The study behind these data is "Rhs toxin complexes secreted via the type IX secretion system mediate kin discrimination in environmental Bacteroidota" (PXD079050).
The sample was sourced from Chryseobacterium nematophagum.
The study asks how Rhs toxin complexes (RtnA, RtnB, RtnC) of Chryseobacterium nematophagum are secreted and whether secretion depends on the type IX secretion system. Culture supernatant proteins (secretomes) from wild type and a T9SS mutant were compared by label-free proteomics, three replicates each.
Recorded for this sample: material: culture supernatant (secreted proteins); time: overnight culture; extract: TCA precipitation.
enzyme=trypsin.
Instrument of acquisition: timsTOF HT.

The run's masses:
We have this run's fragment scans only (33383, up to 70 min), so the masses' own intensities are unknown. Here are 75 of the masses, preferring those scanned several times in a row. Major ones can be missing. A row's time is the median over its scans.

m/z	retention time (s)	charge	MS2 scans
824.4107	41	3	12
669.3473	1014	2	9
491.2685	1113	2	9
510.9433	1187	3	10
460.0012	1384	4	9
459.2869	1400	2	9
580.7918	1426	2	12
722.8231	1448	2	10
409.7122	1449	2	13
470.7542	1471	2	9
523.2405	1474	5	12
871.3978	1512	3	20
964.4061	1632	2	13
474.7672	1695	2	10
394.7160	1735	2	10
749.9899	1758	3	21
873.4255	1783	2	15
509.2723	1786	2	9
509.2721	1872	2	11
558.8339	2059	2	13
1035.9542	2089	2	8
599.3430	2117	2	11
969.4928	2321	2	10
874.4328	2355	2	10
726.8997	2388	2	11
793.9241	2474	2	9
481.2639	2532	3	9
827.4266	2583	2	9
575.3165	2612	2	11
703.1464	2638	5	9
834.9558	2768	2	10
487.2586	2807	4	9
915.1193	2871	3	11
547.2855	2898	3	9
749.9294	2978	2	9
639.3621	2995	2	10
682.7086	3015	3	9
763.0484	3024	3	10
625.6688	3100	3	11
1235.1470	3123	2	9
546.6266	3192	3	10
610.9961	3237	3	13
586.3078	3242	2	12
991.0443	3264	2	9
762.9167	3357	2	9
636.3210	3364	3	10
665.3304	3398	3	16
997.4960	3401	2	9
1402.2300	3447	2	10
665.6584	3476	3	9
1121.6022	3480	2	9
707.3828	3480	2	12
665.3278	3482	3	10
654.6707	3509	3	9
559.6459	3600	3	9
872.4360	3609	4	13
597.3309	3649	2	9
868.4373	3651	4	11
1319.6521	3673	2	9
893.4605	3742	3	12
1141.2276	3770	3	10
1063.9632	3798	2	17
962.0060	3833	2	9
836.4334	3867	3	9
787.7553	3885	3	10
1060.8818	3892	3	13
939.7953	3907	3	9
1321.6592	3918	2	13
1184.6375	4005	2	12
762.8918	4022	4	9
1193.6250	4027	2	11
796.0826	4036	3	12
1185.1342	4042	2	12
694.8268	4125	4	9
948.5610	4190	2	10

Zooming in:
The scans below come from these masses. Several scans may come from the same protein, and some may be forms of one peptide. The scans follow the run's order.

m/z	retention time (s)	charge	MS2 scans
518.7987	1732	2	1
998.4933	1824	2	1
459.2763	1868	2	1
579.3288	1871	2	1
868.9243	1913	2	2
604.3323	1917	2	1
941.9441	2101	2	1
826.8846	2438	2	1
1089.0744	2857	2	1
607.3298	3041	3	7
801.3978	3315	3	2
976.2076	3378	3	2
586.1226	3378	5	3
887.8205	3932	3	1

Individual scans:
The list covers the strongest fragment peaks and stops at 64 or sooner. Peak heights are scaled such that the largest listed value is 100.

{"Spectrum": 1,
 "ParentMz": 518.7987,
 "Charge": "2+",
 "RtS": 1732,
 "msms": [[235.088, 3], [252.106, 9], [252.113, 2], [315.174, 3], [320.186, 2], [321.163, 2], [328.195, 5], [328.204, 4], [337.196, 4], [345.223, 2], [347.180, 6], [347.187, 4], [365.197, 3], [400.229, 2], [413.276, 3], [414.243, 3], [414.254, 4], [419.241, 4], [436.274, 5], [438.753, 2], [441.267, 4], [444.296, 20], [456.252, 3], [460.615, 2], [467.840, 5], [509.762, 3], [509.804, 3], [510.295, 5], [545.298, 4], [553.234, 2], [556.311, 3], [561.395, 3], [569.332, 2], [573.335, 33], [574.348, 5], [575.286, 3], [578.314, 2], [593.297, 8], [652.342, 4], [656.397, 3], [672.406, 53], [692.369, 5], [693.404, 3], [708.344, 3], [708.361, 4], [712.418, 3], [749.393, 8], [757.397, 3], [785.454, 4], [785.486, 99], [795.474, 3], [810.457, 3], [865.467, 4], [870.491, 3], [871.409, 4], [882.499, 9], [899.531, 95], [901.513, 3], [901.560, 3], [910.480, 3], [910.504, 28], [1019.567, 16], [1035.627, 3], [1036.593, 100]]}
Best match: HNLVQ(deam)VGIR (secure)
Source protein: Agmatinase (speB, A0A3M7LBE3)
Fragment ions:
345.223 → y3 +GIR
444.296 → y4 +V
573.335 → y5 +Q(deam)
672.406 → y6 +V
785.486 → y7 +L
899.531 → y8 +N
252.106 → b2 +HN
365.197 → b3 +L
593.297 → b5 +VQ(deam)
692.369 → b6 +V
749.393 → b7 +G
328.195 → y3-NH3
556.311 → y5-NH3
882.499 → y8-NH3
347.180 → b3-H2O
575.286 → b5-H2O
337.196 → a3
510.295 → parent-NH3²⁺
1036.593 → parent

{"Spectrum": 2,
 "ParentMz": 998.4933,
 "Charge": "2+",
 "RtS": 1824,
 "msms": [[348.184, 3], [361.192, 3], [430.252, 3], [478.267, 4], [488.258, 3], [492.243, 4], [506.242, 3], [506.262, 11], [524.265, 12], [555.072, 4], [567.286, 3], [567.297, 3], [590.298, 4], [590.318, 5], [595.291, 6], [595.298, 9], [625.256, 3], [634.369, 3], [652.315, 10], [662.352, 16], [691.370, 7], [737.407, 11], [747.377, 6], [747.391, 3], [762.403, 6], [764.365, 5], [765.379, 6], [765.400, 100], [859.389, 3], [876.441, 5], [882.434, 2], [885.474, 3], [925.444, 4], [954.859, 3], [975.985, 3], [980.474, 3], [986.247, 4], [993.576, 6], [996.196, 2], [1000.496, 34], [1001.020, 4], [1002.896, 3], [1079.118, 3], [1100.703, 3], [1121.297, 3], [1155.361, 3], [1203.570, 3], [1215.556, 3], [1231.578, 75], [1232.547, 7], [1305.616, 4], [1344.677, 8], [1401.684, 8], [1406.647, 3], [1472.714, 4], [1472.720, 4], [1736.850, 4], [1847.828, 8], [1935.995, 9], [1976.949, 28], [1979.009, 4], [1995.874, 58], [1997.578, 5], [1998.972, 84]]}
Best match: MKTYAGIPEENATLENSK (secure)
Source protein: Agmatinase (speB, A0A3M7LBE3)
Fragment ions:
348.184 → y3 +NSK
590.318 → y5 +LE
691.370 → y6 +T
762.403 → y7 +A
876.441 → y8 +N
1231.578 → y11 +PEE
1344.677 → y12 +I
1401.684 → y13 +G
1472.720 → y14 +A
1736.850 → y16 +TY
361.192 → b3 +MKT
595.291 → b5 +YA
652.315 → b6 +G
765.400 → b7 +I
1305.616 → b12
1406.647 → b13 +T
925.444 → b17²⁺
506.242 → b4-H2O
747.391 → b7-H2O
567.297 → a5
737.407 → a7

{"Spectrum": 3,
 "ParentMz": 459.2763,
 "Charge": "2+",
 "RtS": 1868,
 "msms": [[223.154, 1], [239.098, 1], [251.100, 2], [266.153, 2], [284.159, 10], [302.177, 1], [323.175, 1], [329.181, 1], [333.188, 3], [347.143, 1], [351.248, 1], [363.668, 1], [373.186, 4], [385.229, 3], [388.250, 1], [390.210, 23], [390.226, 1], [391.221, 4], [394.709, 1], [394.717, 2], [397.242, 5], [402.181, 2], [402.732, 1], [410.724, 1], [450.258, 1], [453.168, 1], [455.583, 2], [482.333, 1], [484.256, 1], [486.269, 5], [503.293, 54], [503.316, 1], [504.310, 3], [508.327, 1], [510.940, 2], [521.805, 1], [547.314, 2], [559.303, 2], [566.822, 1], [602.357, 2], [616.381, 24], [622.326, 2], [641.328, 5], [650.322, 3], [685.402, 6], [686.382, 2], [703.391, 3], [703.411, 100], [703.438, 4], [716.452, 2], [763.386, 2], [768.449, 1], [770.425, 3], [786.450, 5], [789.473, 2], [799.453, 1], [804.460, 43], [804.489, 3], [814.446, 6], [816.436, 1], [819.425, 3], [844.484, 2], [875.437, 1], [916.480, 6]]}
Best match: LTSILGGTR (secure)
Source protein: Cyanophycinase (D1631_11810, A0A3M7TK37)
Fragment ions:
333.188 → y3 +GTR
390.210 → y4 +G
503.293 → y5 +L
616.381 → y6 +I
703.411 → y7 +S
804.460 → y8 +T
402.732 → y8²⁺
373.186 → y4-NH3
486.269 → y5-NH3
685.402 → y7-H2O
686.382 → y7-NH3
786.450 → y8-H2O
284.159 → b3-H2O
397.242 → b4-H2O
329.181 → int LGGT

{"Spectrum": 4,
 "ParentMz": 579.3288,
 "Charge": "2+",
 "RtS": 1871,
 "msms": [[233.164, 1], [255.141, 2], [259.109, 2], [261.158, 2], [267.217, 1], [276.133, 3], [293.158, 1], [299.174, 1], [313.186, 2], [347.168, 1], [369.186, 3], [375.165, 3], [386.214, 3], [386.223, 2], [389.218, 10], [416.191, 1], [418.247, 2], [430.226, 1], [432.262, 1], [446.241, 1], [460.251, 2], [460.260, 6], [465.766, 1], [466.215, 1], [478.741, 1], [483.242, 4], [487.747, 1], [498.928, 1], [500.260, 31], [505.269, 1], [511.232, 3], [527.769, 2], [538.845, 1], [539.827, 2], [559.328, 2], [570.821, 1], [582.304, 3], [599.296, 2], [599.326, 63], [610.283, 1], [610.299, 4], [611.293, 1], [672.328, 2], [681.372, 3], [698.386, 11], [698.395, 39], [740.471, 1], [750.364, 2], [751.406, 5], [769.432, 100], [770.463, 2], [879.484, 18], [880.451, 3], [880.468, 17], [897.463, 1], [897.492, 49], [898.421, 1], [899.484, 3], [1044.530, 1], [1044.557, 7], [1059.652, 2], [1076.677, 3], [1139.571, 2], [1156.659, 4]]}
Best match: LFQAVVNNPR (secure)
Source protein: Cyanophycinase (D1631_11810, A0A3M7TK37)
Fragment ions:
386.214 → y3 +NPR
500.260 → y4 +N
599.326 → y5 +V
698.395 → y6 +V
769.432 → y7 +A
897.492 → y8 +Q
1044.557 → y9 +F
261.158 → b2 +LF
389.218 → b3 +Q
460.251 → b4 +A
559.328 → b5 +V
369.186 → y3-NH3
582.304 → y5-NH3
681.372 → y6-NH3
880.468 → y8-NH3
233.164 → a2
432.262 → a4
276.133 → int FQ
299.174 → int QAV
313.186 → int VVN
446.241 → int FQAV

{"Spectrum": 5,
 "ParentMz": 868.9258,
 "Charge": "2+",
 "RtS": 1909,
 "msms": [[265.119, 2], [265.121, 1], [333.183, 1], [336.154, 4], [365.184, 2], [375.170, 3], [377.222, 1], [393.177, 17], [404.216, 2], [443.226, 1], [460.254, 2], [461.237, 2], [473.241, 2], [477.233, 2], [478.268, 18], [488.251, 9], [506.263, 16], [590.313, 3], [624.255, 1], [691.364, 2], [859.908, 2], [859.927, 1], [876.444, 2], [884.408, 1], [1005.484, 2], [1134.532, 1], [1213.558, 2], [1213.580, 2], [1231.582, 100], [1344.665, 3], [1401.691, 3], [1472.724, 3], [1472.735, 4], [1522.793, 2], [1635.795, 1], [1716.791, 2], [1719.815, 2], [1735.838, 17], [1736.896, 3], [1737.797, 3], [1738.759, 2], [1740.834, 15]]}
Compared with scan 2, this peptide measures about 259.13 Da lighter. Recurring here: that scan's y5, y6, y8, y11, y12, y13 and y14. Moved by the same mass: scan 2's b5 to 336.154 (b3 here), b6 to 393.177 (b4 here), b7 to 506.263 (b5 here).
Best match: TYAGIPEENATLENSK (secure)
Source protein: Agmatinase (speB, A0A3M7LBE3)
Fragment ions:
477.233 → y4
590.313 → y5 +L
691.364 → y6 +T
876.444 → y8 +NA
1005.484 → y9 +E
1134.532 → y10 +E
1231.582 → y11 +P
1344.665 → y12 +I
1401.691 → y13 +G
1472.724 → y14 +A
1635.795 → y15 +Y
265.119 → b2 +TY
336.154 → b3 +A
393.177 → b4 +G
506.263 → b5 +I
1213.580 → y11-H2O
375.170 → b4-H2O
488.251 → b5-H2O
365.184 → a4
478.268 → a5
859.908 → parent-H2O²⁺

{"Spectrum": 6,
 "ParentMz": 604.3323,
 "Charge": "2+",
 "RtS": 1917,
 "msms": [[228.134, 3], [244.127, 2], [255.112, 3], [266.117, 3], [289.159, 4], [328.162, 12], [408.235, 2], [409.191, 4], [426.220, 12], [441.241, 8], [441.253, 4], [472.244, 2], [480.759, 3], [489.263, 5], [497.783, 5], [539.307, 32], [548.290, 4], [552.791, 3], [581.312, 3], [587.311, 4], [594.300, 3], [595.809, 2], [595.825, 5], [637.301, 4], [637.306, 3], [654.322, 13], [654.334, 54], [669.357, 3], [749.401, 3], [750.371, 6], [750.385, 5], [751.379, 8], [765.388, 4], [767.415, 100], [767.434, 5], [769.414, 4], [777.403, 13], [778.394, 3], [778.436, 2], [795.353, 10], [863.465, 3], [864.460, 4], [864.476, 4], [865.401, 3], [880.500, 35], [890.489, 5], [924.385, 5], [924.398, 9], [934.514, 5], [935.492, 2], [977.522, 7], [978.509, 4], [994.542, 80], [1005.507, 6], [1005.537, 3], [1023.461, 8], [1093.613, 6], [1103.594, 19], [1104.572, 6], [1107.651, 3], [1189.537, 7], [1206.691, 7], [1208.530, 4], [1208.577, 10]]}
Best match: NVNILDIHNR (secure)
Source protein: Cyanophycinase (D1631_11810, A0A3M7TK37)
Fragment ions:
289.159 → y2 +NR
426.220 → y3 +H
539.307 → y4 +I
654.334 → y5 +D
767.415 → y6 +L
880.500 → y7 +I
994.542 → y8 +N
1093.613 → y9 +V
328.162 → b3 +NVN
441.241 → b4 +I
669.357 → b6 +LD
409.191 → y3-NH3
637.306 → y5-NH3
749.401 → y6-H2O
750.385 → y6-NH3
977.522 → y8-NH3
489.263 → y8-NH3²⁺
228.134 → int NI

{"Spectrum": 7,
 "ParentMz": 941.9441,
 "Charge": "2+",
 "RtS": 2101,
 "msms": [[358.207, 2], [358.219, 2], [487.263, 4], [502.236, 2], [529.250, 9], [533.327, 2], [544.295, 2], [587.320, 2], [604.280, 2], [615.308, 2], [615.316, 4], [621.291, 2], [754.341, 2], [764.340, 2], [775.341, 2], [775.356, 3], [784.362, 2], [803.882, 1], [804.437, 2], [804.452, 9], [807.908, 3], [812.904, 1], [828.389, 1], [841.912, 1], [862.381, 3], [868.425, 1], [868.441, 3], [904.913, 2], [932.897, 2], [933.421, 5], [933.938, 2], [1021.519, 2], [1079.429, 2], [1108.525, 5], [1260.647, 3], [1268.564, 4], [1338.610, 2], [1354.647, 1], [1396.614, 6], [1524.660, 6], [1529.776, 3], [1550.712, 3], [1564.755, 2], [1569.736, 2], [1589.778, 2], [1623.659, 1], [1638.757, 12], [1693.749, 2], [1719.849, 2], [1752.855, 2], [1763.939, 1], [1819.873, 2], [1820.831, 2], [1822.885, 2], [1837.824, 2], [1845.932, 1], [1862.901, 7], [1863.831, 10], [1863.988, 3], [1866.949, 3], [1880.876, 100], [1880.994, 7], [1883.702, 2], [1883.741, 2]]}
Best match: unassigned

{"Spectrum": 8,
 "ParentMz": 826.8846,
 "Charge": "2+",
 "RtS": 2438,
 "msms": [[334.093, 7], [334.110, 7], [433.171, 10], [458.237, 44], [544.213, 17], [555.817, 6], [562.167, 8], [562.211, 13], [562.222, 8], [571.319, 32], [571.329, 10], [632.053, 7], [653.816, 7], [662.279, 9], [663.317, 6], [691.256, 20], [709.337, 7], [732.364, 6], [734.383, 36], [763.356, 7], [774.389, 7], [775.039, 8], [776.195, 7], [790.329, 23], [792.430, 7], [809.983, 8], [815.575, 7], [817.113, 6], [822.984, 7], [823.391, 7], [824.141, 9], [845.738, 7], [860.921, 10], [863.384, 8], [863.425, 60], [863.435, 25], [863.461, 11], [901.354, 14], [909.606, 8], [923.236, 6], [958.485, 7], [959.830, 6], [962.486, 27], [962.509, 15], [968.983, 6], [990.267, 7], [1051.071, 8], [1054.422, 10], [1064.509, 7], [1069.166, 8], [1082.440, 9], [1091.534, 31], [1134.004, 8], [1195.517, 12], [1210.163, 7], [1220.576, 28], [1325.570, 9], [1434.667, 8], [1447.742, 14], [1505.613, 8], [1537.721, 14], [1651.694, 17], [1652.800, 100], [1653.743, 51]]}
Best match: SMDVEEVEYLPEGR (secure)
Source protein: Agmatinase (speB, A0A3M7LBE3)
Fragment ions:
458.237 → y4
571.319 → y5 +L
734.383 → y6 +Y
863.425 → y7 +E
962.486 → y8 +V
1091.534 → y9 +E
1220.576 → y10 +E
1434.667 → y12 +DV
334.110 → b3 +SMD
433.171 → b4 +V
562.222 → b5 +E
691.256 → b6 +E
790.329 → b7 +V
1082.440 → b9 +EY
1195.517 → b10 +L
709.337 → y12-NH3²⁺
544.213 → b5-H2O
901.354 → b8-H2O

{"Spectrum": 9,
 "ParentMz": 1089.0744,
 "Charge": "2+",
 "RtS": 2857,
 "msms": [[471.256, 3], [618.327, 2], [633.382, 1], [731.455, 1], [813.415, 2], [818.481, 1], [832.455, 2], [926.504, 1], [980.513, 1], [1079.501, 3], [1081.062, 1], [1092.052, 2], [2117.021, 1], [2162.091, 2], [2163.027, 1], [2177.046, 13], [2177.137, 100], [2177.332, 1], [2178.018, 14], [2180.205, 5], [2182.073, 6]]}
Best match: NDKLFTLFGGEHSVSIGSIR (probable)
Source protein: Agmatinase (speB, A0A3M7LBE3)
Fragment ions:
731.455 → y7
818.481 → y8 +S
471.256 → b4
618.327 → b5 +F
832.455 → b7 +TL
2177.137 → parent

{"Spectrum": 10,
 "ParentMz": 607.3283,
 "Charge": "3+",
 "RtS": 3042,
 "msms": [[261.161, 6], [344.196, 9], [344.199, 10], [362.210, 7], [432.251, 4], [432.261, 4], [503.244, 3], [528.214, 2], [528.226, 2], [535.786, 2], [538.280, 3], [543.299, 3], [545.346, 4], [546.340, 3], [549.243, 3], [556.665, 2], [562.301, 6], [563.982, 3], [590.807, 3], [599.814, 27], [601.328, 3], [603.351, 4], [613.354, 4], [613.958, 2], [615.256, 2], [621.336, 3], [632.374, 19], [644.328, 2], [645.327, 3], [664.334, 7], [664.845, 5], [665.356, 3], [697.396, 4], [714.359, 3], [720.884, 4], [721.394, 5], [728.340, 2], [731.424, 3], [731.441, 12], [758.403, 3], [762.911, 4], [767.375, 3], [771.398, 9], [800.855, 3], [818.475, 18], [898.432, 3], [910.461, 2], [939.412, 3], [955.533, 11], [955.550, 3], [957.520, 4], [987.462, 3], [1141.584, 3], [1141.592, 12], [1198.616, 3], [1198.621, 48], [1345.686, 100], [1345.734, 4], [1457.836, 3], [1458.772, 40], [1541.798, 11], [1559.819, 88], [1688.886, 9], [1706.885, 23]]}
Against scan 9, this peptide measures about 357.17 Da lighter. Shared peaks include that scan's y7 and y8. Moved by the same mass: that scan's b5 to 261.161 (b2 here).
Best match: LFTLFGGEHSVSIGSIR (secure)
Source protein: Agmatinase (speB, A0A3M7LBE3)
Fragment ions:
432.261 → y4
545.346 → y5 +I
632.374 → y6 +S
731.441 → y7 +V
818.475 → y8 +S
955.533 → y9 +H
1141.592 → y11 +GE
1198.616 → y12 +G
599.814 → y12²⁺
1345.686 → y13 +F
1458.772 → y14 +L
1559.819 → y15 +T
1706.885 → y16 +F
261.161 → b2 +LF
362.210 → b3 +T
562.301 → y11-H2O²⁺
590.807 → y12-H2O²⁺
664.334 → y13-H2O²⁺
720.884 → y14-H2O²⁺
1541.798 → y15-H2O
1688.886 → y16-H2O
344.196 → b3-H2O
601.328 → parent-H2O³⁺

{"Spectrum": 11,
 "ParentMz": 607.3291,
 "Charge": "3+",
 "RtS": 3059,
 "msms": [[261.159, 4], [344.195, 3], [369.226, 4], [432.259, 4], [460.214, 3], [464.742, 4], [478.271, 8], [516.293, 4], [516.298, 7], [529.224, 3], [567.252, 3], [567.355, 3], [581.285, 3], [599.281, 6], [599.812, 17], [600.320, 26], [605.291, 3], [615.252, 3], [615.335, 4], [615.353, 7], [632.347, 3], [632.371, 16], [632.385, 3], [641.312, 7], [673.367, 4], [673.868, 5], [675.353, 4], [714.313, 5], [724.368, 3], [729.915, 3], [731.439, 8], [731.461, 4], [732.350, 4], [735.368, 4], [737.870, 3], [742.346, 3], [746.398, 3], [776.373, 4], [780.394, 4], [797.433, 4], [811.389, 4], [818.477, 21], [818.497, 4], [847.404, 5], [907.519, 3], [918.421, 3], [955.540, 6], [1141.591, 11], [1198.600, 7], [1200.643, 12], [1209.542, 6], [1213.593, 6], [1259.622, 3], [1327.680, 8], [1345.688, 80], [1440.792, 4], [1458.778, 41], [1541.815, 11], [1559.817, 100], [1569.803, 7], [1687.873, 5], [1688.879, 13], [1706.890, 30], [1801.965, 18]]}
Same precursor as scan 10 and at about the same time. The peaks in common include that scan's y9, y11, y12, y12²⁺, y13, y14, y15 and y16.
Best match: LFTLFGGEHSVSIGSIR (secure)
Source protein: Agmatinase (speB, A0A3M7LBE3)
Fragment ions:
432.259 → y4
632.371 → y6 +SI
731.439 → y7 +V
818.477 → y8 +S
955.540 → y9 +H
478.271 → y9²⁺
1141.591 → y11 +GE
1198.600 → y12 +G
599.812 → y12²⁺
1345.688 → y13 +F
1458.778 → y14 +L
1559.817 → y15 +T
1706.890 → y16 +F
261.159 → b2 +LF
615.353 → y6-NH3
1327.680 → y13-H2O
1541.815 → y15-H2O
1688.879 → y16-H2O
344.195 → b3-H2O

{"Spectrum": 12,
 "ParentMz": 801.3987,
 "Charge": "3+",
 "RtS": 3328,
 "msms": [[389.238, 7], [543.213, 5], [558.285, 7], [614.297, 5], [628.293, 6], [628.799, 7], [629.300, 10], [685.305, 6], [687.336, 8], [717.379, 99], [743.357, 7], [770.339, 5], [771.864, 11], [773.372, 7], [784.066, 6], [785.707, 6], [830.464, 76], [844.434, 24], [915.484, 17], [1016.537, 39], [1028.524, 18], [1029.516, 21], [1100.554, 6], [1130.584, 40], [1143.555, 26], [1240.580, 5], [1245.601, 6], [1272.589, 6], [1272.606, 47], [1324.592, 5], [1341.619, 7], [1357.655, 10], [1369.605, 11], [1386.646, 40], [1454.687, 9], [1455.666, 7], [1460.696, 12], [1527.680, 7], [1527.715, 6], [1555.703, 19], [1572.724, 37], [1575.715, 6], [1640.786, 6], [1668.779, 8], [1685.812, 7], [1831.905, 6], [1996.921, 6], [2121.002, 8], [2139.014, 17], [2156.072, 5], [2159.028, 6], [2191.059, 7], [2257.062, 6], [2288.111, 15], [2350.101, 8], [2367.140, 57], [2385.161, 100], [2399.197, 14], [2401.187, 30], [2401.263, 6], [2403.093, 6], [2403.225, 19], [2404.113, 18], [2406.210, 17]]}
Best match: VFFAHEIANNENWINDVLEK (secure)
Source protein: Agmatinase (speB, A0A3M7LBE3)
Fragment ions:
389.238 → y3 +LEK
717.379 → y6 +NDV
830.464 → y7 +I
1016.537 → y8 +W
1130.584 → y9 +N
687.336 → y11²⁺ +NE
844.434 → b7
915.484 → b8 +A
1029.516 → b9 +N
1143.555 → b10 +N
1272.606 → b11 +E
1386.646 → b12 +N
1572.724 → b13 +W
1685.812 → b14 +I
2139.014 → y18-NH3
628.293 → b11-NH3²⁺
1369.605 → b12-NH3
685.305 → b12-NH3²⁺
1555.703 → b13-NH3
1668.779 → b14-NH3
1996.921 → b17-NH3
628.799 → b11-NH3²⁺ iso1
629.300 → b11-NH3²⁺ iso2

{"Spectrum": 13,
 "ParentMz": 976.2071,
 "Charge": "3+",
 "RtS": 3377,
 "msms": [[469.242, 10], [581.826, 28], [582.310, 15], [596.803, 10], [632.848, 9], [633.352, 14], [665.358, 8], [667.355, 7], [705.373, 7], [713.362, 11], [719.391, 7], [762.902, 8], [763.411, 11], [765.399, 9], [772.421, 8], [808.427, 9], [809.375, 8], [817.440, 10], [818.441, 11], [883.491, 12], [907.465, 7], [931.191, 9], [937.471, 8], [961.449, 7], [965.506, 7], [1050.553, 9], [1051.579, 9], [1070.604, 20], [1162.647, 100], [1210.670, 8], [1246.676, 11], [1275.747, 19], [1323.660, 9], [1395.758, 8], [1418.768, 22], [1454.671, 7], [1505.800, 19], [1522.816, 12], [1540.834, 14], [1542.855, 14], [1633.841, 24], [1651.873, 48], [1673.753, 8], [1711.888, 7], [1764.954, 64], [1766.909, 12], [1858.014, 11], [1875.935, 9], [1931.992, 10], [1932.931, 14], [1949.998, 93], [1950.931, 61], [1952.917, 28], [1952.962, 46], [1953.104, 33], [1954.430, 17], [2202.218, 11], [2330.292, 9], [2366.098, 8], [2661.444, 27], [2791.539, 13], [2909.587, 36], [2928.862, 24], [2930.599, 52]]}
Best match: HKENSVIEIITTASQIPQIVGTEYKK (probable)
Source protein: Cyanophycinase (D1631_11810, A0A3M7TK37)
Fragment ions:
1162.647 → y10
581.826 → y10²⁺
1275.747 → y11 +I
2661.444 → y24
808.427 → b7
937.471 → b8 +E
469.242 → b8²⁺
1050.553 → b9 +I
632.848 → b11²⁺ +IT
1651.873 → b15
1764.954 → b16 +I
2202.218 → b20
772.421 → y14-H2O²⁺
1051.579 → y19-NH3²⁺
1246.676 → b11-H2O
1418.768 → b13-H2O
1505.800 → b14-H2O
1633.841 → b15-H2O
817.440 → b15-H2O²⁺

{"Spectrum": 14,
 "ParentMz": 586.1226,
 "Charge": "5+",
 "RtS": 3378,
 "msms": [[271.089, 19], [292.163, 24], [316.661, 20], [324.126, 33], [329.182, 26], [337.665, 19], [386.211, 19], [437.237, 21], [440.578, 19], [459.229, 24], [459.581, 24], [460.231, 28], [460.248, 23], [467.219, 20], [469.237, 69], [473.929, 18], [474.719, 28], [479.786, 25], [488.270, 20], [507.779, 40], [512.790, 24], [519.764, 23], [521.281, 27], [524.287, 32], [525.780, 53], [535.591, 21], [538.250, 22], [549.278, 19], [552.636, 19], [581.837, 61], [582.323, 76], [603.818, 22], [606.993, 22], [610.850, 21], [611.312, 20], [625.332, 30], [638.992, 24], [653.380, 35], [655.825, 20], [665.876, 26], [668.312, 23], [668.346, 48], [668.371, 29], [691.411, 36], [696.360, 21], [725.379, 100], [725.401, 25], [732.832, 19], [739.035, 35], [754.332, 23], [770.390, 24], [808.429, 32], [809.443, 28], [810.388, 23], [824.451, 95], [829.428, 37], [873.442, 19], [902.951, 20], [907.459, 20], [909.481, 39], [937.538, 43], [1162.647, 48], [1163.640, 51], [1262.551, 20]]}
The same neutral mass as scan 13, in a different charge state and at about the same time. Recurring here: scan 13's b7, b8²⁺ and y10.
Best match: HKENSVIEIITTASQIPQIVGTEYKK (probable)
Source protein: Cyanophycinase (D1631_11810, A0A3M7TK37)
Fragment ions:
668.371 → y5
725.379 → y6 +G
824.451 → y7 +V
937.538 → y8 +I
1162.647 → y10 +PQ
521.281 → y14³⁺
808.429 → b7
469.237 → b8²⁺ +E
525.780 → b9²⁺ +I
1163.640 → b10 +I
582.323 → b10²⁺
524.287 → y9-H2O²⁺
460.231 → b8-H2O²⁺
329.182 → int SQI

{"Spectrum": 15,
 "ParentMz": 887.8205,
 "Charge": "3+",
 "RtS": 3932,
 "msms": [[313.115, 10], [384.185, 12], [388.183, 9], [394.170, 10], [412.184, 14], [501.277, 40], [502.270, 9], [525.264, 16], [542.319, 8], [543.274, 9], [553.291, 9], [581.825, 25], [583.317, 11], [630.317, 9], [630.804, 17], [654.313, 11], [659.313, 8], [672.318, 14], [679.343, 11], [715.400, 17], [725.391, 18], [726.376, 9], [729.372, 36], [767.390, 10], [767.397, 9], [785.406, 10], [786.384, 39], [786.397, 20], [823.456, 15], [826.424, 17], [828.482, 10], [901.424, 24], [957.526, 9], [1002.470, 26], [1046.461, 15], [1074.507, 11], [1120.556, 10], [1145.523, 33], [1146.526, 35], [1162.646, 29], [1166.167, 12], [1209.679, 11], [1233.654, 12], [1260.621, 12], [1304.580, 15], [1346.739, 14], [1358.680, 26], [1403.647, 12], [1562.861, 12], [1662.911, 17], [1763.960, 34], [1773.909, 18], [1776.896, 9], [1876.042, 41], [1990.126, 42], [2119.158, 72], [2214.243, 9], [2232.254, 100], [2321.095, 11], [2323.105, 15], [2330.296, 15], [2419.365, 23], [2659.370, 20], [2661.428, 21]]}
Relative to scan 13, this peptide measures about 265.16 Da lighter. Shared peaks include scan 13's y10 and y10²⁺. Shifted by that mass: that scan's b7 to 543.274 (b5 here), b8 to 672.318 (b6 here), b9 to 785.406 (b7 here).
Best match: ENSVIEIITTASQIPQIVGTEYKK (probable)
Source protein: Cyanophycinase (D1631_11810, A0A3M7TK37)
Fragment ions:
725.391 → y6
1162.646 → y10
581.825 → y10²⁺
1662.911 → y15
1763.960 → y16 +T
1990.126 → y18 +II
2119.158 → y19 +E
2232.254 → y20 +I
1166.167 → y21²⁺ +V
1209.679 → y22²⁺ +S
543.274 → b5
672.318 → b6 +E
785.406 → b7 +I
823.456 → y15-NH3²⁺
2214.243 → y20-H2O
313.115 → b3-H2O
412.184 → b4-H2O
525.264 → b5-H2O
654.313 → b6-H2O
767.390 → b7-H2O
2661.428 → parent
388.183 → int TASQ

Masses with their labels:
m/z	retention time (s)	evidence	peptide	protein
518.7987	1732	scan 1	HNLVQ(deam)VGIR	speB
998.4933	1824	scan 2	MKTYAGIPEENATLENSK	speB
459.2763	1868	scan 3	LTSILGGTR	Cyanophycinase (A0A3M7TK37)
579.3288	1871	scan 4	LFQAVVNNPR	Cyanophycinase (A0A3M7TK37)
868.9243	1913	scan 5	TYAGIPEENATLENSK	speB
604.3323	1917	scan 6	NVNILDIHNR	Cyanophycinase (A0A3M7TK37)
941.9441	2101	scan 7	unknown	-
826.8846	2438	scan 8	SMDVEEVEYLPEGR	speB
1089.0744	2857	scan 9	NDKLFTLFGGEHSVSIGSIR	speB
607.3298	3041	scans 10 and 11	LFTLFGGEHSVSIGSIR	speB
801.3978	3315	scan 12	VFFAHEIANNENWINDVLEK	speB
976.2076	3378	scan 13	HKENSVIEIITTASQIPQIVGTEYKK	Cyanophycinase (A0A3M7TK37)
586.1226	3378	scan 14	HKENSVIEIITTASQIPQIVGTEYKK	Cyanophycinase (A0A3M7TK37)
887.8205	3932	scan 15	ENSVIEIITTASQIPQIVGTEYKK	Cyanophycinase (A0A3M7TK37)

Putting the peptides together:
- Scans 1, 2, 5, 8, 9, 10, 11 and 12: 7 peptides of Agmatinase (speB, A0A3M7LBE3). These scans cover residues 1-18, 95-114 and 156-198 of its 284 residues.
- Scans 3, 4, 6, 13, 14 and 15: 5 peptides of Cyanophycinase (D1631_11810, A0A3M7TK37). These scans cover residues 49-74, 83-92, 120-128 and 200-209 of its 295 residues.